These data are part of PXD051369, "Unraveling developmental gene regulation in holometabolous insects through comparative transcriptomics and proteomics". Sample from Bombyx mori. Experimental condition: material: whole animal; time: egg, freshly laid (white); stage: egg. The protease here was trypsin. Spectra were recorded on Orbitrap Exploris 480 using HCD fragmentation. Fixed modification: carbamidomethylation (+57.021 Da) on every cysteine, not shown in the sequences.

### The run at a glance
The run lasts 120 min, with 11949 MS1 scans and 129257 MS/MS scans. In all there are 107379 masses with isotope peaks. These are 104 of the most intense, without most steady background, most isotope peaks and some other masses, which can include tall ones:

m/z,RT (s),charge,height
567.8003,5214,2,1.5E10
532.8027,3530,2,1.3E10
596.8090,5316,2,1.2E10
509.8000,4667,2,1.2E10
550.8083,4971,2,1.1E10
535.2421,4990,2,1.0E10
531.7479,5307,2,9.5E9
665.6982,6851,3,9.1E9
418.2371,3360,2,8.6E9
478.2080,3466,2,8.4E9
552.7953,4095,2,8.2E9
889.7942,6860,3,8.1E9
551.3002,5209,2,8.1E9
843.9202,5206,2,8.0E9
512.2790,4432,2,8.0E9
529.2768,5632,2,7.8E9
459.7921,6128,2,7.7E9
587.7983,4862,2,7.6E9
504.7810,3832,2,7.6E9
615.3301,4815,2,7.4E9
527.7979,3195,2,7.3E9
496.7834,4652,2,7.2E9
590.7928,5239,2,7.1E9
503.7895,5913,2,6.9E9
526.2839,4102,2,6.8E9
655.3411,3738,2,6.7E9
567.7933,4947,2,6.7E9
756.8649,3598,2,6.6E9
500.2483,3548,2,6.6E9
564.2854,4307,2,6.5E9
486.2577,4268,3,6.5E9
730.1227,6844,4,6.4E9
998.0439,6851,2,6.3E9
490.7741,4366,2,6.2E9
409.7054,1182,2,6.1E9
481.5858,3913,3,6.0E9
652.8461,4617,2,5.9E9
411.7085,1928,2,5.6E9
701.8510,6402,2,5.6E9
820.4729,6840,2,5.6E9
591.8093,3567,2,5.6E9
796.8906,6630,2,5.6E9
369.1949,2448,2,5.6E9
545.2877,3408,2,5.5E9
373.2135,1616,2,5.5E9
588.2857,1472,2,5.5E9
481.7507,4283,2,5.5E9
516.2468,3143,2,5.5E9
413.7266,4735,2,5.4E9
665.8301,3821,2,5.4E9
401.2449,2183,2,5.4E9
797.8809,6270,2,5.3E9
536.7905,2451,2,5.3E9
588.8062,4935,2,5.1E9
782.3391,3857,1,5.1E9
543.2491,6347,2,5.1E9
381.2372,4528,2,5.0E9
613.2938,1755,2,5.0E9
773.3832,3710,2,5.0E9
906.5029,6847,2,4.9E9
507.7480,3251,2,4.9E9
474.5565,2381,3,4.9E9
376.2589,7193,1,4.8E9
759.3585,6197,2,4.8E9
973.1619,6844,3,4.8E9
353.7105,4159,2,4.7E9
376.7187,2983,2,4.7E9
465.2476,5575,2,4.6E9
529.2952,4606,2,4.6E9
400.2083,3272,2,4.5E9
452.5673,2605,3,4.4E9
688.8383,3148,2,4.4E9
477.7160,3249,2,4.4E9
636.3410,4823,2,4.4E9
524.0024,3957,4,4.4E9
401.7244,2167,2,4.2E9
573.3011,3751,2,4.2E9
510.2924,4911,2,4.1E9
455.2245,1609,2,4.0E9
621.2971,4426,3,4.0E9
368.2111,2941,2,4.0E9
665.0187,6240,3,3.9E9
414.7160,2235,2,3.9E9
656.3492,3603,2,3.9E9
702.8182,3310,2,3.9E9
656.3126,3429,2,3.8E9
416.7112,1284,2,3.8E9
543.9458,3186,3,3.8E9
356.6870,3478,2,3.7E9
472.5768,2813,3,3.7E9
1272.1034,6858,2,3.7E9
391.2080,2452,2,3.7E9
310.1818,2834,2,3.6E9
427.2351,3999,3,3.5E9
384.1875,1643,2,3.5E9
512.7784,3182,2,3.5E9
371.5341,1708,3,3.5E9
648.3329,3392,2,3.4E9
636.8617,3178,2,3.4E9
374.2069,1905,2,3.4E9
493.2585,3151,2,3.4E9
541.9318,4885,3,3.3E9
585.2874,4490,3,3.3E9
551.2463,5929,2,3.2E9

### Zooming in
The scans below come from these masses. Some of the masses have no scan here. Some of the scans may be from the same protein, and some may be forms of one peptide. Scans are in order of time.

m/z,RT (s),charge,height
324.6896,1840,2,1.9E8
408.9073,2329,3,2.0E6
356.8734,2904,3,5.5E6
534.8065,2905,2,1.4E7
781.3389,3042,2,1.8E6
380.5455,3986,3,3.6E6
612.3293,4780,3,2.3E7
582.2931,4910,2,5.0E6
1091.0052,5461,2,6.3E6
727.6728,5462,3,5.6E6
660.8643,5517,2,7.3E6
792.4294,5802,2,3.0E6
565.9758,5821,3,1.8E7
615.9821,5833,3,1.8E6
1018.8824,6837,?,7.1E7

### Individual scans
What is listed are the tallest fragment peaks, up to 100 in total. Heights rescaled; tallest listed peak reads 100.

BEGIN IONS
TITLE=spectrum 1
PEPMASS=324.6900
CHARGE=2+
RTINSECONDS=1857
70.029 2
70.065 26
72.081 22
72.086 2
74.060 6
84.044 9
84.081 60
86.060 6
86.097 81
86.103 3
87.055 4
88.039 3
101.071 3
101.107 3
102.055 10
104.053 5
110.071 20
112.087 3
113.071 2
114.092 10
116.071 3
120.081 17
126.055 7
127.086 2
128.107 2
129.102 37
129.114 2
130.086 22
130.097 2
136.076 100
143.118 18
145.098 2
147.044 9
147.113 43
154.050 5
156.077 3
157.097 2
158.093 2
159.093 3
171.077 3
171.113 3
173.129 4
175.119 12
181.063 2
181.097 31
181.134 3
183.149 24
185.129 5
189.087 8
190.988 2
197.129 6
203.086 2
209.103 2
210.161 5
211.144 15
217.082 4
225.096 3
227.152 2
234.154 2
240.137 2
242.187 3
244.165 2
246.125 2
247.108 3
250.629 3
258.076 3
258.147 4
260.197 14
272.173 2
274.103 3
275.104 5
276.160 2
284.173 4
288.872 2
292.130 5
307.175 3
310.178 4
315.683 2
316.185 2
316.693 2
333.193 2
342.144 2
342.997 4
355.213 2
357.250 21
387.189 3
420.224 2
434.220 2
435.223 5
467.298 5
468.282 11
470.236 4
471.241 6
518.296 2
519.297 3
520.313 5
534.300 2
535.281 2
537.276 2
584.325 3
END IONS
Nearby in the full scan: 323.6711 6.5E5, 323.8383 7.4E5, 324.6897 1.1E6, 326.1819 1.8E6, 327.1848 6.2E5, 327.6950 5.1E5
Peaks accounted for: -
Ranked matches: no peptide assigned

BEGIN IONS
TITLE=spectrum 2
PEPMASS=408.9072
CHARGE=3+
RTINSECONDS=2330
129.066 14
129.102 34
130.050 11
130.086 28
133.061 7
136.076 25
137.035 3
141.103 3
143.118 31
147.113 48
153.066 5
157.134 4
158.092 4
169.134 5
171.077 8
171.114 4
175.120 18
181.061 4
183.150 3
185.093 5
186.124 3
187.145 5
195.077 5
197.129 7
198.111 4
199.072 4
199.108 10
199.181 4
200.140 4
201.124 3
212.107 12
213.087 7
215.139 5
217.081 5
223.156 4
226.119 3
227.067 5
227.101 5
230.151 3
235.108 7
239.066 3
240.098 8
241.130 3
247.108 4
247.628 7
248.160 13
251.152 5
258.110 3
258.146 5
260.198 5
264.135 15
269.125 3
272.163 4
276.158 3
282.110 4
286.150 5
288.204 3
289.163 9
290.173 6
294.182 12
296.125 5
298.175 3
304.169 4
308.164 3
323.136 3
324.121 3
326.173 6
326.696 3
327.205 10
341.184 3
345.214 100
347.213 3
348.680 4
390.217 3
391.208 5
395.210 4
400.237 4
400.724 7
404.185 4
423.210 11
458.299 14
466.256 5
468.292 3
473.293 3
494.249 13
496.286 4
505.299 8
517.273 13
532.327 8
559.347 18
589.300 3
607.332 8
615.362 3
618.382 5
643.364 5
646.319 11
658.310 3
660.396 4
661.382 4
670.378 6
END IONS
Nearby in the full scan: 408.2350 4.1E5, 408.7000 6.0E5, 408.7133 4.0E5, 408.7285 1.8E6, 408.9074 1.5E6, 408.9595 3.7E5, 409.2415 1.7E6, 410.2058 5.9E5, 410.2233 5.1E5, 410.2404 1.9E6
Peaks accounted for:
y1 147.113
y2 260.198
y5 505.299
y6 618.382
b2 286.150
b3 423.210
b3^2 212.107
b4 494.249
b4^2 247.628
b5 607.332
b5^2 304.169
y1-H2O 129.102
y1-NH3 130.086
y4-NH3^2 201.124
b2-NH3 269.125
a3 395.210
Ranked matches:
1. REHALISGTIK (prob. 0.99)

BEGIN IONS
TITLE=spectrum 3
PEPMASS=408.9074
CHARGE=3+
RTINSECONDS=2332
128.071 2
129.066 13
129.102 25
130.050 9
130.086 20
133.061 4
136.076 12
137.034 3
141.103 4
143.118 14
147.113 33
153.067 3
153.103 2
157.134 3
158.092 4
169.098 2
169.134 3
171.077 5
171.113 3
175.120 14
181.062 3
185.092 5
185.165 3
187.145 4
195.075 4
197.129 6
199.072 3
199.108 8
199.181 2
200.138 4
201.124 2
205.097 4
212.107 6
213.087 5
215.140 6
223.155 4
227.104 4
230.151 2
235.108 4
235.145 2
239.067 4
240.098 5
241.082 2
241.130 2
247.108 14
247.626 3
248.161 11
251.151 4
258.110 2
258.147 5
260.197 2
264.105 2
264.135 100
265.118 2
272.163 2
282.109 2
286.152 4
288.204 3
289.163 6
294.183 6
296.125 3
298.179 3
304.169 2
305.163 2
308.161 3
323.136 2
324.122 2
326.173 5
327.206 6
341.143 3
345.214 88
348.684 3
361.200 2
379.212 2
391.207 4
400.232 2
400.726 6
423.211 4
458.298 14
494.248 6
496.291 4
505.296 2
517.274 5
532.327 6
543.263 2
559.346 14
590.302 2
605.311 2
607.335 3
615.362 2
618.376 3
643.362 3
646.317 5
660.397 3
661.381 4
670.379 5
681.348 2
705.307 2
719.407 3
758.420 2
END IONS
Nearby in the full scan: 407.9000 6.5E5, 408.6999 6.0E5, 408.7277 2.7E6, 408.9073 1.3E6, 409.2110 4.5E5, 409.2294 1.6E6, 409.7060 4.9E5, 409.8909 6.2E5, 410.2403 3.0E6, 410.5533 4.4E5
Same precursor as scan 2 and at about the same time. Shared peaks include that scan's b4, b4^2, b5, b5^2, y1, y2, y5 and y6.
Peaks accounted for:
y1 147.113
y2 260.197
y5 505.296
y6 618.376
b2 286.152
b3 423.211
b3^2 212.107
b4 494.248
b4^2 247.626
b5 607.335
b5^2 304.169
y1-H2O 129.102
y1-NH3 130.086
y4-NH3^2 201.124
b5-NH3 590.302
Ranked matches:
1. REHALISGTIK (prob. 0.90)

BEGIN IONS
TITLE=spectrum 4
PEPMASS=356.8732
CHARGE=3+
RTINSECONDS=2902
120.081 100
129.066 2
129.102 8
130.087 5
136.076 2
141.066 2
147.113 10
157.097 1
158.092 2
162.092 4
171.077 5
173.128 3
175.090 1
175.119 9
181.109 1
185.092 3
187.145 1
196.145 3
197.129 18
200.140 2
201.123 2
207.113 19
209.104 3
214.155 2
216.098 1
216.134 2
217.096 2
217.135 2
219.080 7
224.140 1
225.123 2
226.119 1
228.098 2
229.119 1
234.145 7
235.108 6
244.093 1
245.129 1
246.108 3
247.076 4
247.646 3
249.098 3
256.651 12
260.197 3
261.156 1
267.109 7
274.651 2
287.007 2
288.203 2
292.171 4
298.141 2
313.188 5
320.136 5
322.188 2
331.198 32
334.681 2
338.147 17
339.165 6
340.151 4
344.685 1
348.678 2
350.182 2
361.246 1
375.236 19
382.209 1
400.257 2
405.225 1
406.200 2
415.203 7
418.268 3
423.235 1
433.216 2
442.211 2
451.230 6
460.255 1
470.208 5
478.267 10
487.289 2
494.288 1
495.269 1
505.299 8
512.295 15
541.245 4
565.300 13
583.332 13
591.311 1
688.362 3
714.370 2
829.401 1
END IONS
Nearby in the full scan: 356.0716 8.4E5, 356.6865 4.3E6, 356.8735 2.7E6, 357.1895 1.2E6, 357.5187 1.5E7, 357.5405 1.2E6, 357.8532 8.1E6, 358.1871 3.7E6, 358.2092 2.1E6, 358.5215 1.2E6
Compared with scan 2, this peptide measures about 156.10 Da lighter. Shared peaks include scan 2's y1, y2 and y5. Moved by the same mass, divided by the ion's charge: scan 2's b3 to 267.109 (b2 here), b4 to 338.147 (b3 here), b5 to 451.230 (b4 here), b5^2 to 226.119 (b4^2 here).
Peaks accounted for:
y1 147.113
y2 260.197
y3 361.246
y4 418.268
y5 505.299
b2 267.109
b3 338.147
b4 451.230
b4^2 226.119
y1-H2O 129.102
y1-NH3 130.087
y4-H2O 400.257
y4-NH3^2 201.123
y5-H2O 487.289
b2-H2O 249.098
b3-H2O 320.136
b4-H2O 433.216
a4 423.235
Ranked matches:
1. EHALISGTIK (prob. 0.99)

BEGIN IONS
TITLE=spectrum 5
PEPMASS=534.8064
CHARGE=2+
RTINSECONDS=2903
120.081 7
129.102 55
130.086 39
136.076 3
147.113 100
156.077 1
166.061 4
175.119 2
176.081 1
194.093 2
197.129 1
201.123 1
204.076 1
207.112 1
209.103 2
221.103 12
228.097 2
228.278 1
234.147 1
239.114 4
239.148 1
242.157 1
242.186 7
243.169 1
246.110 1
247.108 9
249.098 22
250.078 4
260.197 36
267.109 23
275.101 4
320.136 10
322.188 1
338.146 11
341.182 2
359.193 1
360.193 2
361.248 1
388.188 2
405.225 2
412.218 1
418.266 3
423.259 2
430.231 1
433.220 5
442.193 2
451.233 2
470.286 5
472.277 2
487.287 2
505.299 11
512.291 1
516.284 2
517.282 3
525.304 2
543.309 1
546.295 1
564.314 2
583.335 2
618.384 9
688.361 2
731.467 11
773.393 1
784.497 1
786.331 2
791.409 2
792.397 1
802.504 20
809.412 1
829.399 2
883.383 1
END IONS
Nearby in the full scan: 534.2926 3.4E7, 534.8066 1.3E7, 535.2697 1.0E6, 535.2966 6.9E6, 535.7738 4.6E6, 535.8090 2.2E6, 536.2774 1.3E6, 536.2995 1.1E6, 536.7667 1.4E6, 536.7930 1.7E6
Same neutral mass as scan 4, in a different charge state and at about the same time. The peaks in common include that scan's b2, b3, b4, y1, y2, y3, y4 and y5.
Peaks accounted for:
y1 147.113
y2 260.197
y3 361.248
y4 418.266
y5 505.299
y6 618.384
y7 731.467
y8 802.504
y9^2 470.286
b2 267.109
b3 338.146
b4 451.233
b5 564.314
b8 809.412
y1-H2O 129.102
y1-NH3 130.086
y2-H2O 242.186
y2-NH3 243.169
y5-H2O 487.287
y8-H2O 784.497
b2-H2O 249.098
b3-H2O 320.136
b4-H2O 433.220
b8-H2O 791.409
a2 239.114
int(IS) 201.123
int(HA) 209.103
int(SGT-H2O) 228.097
int(SGT) 246.110
int(HAL) 322.188
int(ISGT) 359.193
Ranked matches:
1. EHALISGTIK (prob. 0.99)

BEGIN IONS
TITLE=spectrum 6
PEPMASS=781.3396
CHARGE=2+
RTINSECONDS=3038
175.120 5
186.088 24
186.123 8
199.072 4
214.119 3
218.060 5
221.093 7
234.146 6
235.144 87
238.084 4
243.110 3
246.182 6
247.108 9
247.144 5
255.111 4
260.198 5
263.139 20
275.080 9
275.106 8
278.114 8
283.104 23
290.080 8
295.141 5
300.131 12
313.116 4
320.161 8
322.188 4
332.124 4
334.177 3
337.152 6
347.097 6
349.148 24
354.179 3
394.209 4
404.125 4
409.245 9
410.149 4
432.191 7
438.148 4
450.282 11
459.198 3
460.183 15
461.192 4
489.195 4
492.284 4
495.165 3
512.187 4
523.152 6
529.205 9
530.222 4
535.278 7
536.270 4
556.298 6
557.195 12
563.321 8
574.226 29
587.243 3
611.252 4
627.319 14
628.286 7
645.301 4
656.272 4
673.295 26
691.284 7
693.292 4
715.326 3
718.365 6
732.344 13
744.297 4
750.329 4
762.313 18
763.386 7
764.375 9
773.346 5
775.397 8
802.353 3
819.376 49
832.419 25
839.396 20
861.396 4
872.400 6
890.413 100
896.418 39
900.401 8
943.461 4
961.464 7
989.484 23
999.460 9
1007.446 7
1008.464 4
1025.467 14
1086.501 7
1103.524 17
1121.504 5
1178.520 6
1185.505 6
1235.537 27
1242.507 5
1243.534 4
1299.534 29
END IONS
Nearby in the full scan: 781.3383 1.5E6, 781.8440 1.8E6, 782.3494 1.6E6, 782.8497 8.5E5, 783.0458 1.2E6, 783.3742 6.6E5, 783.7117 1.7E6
Peaks accounted for:
y2 246.182
y3 409.245
y5 627.319
y7 839.396
y8 896.418
y9 1025.467
y10 1185.505
y11 1242.507
y12 1299.534
b2 263.139
b3 320.161
y4-CH4SO 492.284
y5-CH4SO 563.321
y7-CH4SO 775.397
y8-CH4SO 832.419
y9-CH4SO 961.464
y9-H2O 1007.446
y11-CH4SO 1178.520
y12-CH4SO 1235.537
a2 235.144
int(GGC) 275.080
int(YGG) 278.114
int(GGCE) 404.125
int(YGGC) 438.148
int(PDAM(ox)YV) 693.292
Ranked matches:
1. VYGGCEGPDAM(ox)YVK (prob. 0.99)

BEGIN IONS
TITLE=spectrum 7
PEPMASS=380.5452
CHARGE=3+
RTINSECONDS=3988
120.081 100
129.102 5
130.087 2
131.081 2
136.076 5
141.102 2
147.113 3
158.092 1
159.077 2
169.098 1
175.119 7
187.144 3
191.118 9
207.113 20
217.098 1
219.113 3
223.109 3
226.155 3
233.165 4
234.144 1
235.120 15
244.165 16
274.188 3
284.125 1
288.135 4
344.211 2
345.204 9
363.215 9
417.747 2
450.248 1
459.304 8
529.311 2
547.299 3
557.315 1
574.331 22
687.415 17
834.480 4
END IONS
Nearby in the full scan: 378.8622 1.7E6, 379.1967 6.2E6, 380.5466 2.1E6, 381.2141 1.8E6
Peaks accounted for: -
Ranked matches: no confident match

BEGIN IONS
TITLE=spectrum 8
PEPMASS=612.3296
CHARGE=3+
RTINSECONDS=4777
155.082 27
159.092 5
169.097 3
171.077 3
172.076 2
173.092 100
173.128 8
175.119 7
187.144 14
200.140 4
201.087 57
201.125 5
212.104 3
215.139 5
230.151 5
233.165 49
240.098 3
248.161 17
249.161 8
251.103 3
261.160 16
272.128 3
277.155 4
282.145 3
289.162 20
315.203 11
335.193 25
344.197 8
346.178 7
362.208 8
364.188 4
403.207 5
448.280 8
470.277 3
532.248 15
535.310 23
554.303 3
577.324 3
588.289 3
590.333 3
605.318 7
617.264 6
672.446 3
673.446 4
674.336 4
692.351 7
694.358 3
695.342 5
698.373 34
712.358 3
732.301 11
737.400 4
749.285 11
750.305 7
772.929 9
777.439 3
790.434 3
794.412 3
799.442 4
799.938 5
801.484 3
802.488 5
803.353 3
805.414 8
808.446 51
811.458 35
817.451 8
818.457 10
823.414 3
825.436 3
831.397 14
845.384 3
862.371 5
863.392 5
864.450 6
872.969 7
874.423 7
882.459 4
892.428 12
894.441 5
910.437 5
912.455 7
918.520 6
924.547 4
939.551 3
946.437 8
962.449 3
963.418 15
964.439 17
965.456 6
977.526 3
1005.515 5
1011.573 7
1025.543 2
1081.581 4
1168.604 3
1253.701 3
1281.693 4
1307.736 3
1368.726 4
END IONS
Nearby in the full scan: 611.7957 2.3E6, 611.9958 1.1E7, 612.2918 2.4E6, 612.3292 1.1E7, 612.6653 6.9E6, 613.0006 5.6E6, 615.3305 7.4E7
Peaks accounted for:
y2 248.161
y3 335.193
y4 448.280
y5 535.310
y6 698.373
y7 811.458
y8 924.547
y9 1011.573
y11^2 590.333
y16^2 882.459
b2 201.087
b3 272.128
b7^2 364.188
b13^2 694.358
b15^2 794.412
y2-H2O 230.151
y3-H2O^2 159.092
a2 173.092
Ranked matches:
1. AEAMRPAPSILYSLSTK (prob. 0.75)

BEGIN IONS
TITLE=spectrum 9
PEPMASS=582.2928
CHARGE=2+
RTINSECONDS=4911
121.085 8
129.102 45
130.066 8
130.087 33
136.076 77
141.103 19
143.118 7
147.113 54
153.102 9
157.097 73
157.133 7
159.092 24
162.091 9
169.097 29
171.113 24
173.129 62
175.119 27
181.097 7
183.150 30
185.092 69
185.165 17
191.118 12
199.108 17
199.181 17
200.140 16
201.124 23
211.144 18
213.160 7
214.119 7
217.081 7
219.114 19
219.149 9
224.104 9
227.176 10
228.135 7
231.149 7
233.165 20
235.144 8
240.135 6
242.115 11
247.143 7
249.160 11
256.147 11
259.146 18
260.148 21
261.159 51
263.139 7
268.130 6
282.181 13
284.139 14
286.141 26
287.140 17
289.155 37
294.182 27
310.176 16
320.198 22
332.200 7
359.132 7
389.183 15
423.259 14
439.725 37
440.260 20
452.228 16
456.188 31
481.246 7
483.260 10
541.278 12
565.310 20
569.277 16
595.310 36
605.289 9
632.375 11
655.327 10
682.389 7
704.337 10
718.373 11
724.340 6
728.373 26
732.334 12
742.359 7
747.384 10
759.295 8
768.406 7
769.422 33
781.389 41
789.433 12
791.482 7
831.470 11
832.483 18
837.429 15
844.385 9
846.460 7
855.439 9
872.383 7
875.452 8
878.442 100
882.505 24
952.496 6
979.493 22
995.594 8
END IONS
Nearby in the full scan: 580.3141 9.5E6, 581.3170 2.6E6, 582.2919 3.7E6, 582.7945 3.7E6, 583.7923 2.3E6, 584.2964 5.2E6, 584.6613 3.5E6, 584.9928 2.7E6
Peaks accounted for:
y1 147.113
y2 310.176
y3 423.259
y5 595.310
y6 781.389
y7 878.442
y7^2 439.725
y8 979.493
b2 185.092
b3 286.141
b5 569.277
y1-H2O 129.102
y1-NH3 130.087
y5-H2O^2 289.155
y8-H2O^2 481.246
b3-H2O 268.130
a2 157.097
a5 541.278
int(PWGD) 456.188
int(PWGDLY) 732.334
immonium Y 136.076
immonium W 159.092
Ranked matches:
1. SPTPWGDLYK (prob. 0.99)

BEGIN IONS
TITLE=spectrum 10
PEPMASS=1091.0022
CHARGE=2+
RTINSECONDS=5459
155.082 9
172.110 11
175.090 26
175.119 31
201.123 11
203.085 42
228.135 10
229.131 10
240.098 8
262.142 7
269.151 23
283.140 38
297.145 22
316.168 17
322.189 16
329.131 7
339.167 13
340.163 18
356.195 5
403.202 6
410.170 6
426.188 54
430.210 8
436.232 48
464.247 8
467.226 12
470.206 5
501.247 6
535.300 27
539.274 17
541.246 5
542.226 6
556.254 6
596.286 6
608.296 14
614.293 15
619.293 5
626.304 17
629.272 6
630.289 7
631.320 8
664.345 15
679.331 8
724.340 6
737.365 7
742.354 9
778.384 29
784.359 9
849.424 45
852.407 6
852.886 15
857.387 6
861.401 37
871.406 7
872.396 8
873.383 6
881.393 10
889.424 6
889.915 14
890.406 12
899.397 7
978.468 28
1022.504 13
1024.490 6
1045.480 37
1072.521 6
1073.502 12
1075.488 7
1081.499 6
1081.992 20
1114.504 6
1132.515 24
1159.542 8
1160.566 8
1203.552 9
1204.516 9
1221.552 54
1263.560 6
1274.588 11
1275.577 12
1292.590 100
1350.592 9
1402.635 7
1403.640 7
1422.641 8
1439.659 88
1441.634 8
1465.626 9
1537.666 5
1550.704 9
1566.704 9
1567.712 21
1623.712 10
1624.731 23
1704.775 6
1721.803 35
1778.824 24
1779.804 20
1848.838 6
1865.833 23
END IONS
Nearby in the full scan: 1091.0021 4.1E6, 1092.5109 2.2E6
Peaks accounted for:
y1 175.119
y2 322.189
y3 436.232
y4 535.300
y5 664.345
y6 778.384
y7 849.424
y8 978.468
y10 1221.552
y11 1292.590
y12 1439.659
y13 1567.712
y13^2 784.359
y14 1624.731
y15 1721.803
y15^2 861.401
y16 1778.824
y16^2 889.915
y17 1865.833
b2 203.085
b3 316.168
b4 403.202
b7 614.293
b8 742.354
b9 889.424
b12 1203.552
b14 1403.640
y9-NH3 1075.488
y10-NH3 1204.516
y11-H2O 1274.588
y11-NH3 1275.577
y12-NH3 1422.641
y13-NH3 1550.704
y15-NH3 1704.775
y15-H2O^2 852.407
y15-NH3^2 852.886
y16-NH3^2 881.393
y17-NH3 1848.838
b6-H2O 539.274
b7-H2O 596.286
b8-H2O 724.340
b9-H2O 871.406
b9-NH3 872.396
a2 175.090
parent-H2O^2 1081.992
int(GP) 155.082
int(LS) 201.123
int(PGQ) 283.140
int(GPGQ) 340.163
int(PGQF) 430.210
int(PGQFA) 501.247
int(PGQFAE) 630.289
Ranked matches:
1. AMLSGPGQFAENEANEVNFR (prob. 0.99)

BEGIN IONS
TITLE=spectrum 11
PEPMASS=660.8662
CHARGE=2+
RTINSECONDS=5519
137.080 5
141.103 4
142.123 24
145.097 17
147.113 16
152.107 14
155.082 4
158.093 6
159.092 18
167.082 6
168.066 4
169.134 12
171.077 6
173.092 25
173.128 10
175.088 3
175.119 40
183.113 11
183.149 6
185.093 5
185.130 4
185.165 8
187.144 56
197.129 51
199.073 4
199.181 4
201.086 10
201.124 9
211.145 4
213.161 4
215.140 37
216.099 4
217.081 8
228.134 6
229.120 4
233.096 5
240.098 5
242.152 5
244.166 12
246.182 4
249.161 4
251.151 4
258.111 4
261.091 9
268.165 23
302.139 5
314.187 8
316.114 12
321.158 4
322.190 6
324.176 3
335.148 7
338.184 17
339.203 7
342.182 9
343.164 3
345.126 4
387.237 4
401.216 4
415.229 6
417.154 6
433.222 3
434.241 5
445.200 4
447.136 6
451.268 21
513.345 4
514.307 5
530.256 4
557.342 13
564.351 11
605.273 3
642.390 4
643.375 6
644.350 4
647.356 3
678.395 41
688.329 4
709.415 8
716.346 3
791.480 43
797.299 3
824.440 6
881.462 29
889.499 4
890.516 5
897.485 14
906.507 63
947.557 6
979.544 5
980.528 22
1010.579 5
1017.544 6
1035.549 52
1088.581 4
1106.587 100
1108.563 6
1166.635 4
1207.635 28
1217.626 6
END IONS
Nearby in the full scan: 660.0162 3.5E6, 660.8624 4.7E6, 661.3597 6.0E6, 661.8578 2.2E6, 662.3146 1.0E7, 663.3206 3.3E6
Peaks accounted for:
y1 175.119
y2 338.184
y3 451.268
y4 564.351
y5 678.395
y6 791.480
y7 906.507
y8 1035.549
y9 1106.587
y10 1207.635
b2 215.140
y1-NH3 158.093
y2-NH3 321.158
y3-NH3 434.241
y8-H2O 1017.544
y9-H2O 1088.581
b2-H2O 197.129
b3-H2O 268.165
a2 187.144
int(TA-CO) 145.097
int(TA-H2O) 155.082
int(TA) 173.092
int(AE) 201.086
int(DI-CO) 201.124
int(IN) 228.134
int(DI) 229.120
int(AED) 316.114
int(DIN) 343.164
Ranked matches:
1. LTAEDINILYR (prob. 0.90)

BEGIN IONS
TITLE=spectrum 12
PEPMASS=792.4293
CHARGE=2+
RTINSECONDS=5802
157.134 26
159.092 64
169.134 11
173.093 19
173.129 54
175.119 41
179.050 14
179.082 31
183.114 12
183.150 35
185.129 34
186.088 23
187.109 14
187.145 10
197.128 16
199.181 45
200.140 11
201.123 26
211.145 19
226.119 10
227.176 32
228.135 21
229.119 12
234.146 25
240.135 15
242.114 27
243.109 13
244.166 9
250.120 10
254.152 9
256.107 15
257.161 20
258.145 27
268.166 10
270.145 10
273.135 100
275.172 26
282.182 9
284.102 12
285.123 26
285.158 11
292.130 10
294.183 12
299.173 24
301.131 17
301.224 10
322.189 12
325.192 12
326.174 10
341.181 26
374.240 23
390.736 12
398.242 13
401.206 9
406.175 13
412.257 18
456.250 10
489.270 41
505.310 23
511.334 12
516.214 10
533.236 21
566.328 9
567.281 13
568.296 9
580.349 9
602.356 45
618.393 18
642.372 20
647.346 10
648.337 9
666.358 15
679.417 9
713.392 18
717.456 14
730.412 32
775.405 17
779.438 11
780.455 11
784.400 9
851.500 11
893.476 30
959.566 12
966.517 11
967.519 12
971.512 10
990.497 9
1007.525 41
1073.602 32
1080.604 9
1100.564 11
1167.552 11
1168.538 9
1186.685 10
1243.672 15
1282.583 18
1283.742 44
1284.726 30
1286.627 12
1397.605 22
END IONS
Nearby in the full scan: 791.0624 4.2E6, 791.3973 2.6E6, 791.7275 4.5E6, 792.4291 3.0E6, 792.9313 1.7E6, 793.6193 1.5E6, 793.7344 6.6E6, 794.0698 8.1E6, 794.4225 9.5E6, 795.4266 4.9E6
Peaks accounted for:
y2 234.146
y6 618.393
y7 717.456
y9 959.566
y10 1073.602
y11 1186.685
y12 1283.742
y12^2 642.372
b2 301.131
b2-NH3 284.102
a2 273.135
immonium W 159.092
Ranked matches:
1. NWPLNNQVIGTLSK (prob. 0.99)
Probably mixed in: LLGQVSVTALDNCNYQLDVQK (3+, m/z 793.41): b2 227.176, y2 275.172, y3 374.240, b4 412.257, y4 489.270, y5 602.356, y6 730.412, y7 893.476, y8 1007.525, y9 1167.552

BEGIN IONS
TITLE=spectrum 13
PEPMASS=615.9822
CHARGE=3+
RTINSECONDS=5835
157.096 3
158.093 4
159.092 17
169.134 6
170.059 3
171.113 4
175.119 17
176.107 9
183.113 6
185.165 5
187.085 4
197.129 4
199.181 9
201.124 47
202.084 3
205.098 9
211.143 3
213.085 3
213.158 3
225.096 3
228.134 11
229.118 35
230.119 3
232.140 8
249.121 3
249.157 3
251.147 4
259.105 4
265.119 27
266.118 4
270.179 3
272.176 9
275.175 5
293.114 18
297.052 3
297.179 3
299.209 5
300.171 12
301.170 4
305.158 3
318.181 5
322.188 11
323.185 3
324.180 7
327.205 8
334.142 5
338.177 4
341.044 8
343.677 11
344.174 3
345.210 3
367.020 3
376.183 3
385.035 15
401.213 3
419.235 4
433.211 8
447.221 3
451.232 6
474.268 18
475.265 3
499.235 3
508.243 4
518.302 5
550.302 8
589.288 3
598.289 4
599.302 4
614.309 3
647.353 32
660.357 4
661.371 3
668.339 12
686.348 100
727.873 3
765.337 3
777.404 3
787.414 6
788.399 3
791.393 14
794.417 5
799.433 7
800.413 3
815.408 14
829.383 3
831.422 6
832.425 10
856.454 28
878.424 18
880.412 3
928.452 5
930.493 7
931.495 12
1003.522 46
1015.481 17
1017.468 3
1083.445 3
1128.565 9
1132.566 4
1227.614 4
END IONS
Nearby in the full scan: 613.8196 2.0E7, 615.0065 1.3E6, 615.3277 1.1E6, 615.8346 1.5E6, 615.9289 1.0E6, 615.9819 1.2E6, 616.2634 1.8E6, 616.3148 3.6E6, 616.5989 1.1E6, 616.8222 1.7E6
Peaks accounted for:
y1 175.119
y7 791.393
y8 878.424
y9 1015.481
y9^2 508.243
y10 1128.565
y11 1227.614
y14^2 727.873
b2 293.114
y1-NH3 158.093
y9-H2O^2 499.235
a2 265.119
Ranked matches:
1. YEVGAVVLHSPLMSGMR (prob. 0.99)

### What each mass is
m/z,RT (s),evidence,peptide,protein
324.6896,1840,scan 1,no label,-
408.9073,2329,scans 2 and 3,REHALISGTIK,Elongin-C (A0A8R2HSB7)
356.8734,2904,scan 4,EHALISGTIK,Elongin-C (A0A8R2HSB7)
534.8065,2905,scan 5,EHALISGTIK,Elongin-C (A0A8R2HSB7)
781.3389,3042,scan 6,VYGGCEGPDAM(ox)YVK,Elongin-C (A0A8R2HSB7)
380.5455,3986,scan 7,no label,-
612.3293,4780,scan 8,AEAMRPAPSILYSLSTK (uncertain),-
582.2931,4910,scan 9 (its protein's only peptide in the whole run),SPTPWGDLYK,Uncharacterized protein (A0A8R2DJC1) (rests on one peptide)
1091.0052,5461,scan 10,AMLSGPGQFAENEANEVNFR,Elongin-C (A0A8R2HSB7)
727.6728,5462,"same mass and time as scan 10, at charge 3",AMLSGPGQFAENEANEVNFR,Elongin-C (A0A8R2HSB7)
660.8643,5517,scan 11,LTAEDINILYR,DM10 domain-containing protein (A0A8R2DN97)
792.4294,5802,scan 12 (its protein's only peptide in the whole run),NWPLNNQVIGTLSK,Uncharacterized protein (A0A8R2M0H6) (rests on one peptide)
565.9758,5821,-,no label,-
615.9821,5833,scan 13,YEVGAVVLHSPLMSGMR,palmitoyl-protein hydrolase (A0A8R1WJS7)
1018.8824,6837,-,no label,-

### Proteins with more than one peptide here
- Scans 2, 3, 4, 5, 6 and 10: 4 peptides of Elongin-C (732948, A0A8R2HSB7). These scans cover residues 44-57 and 70-100 of its 149 residues.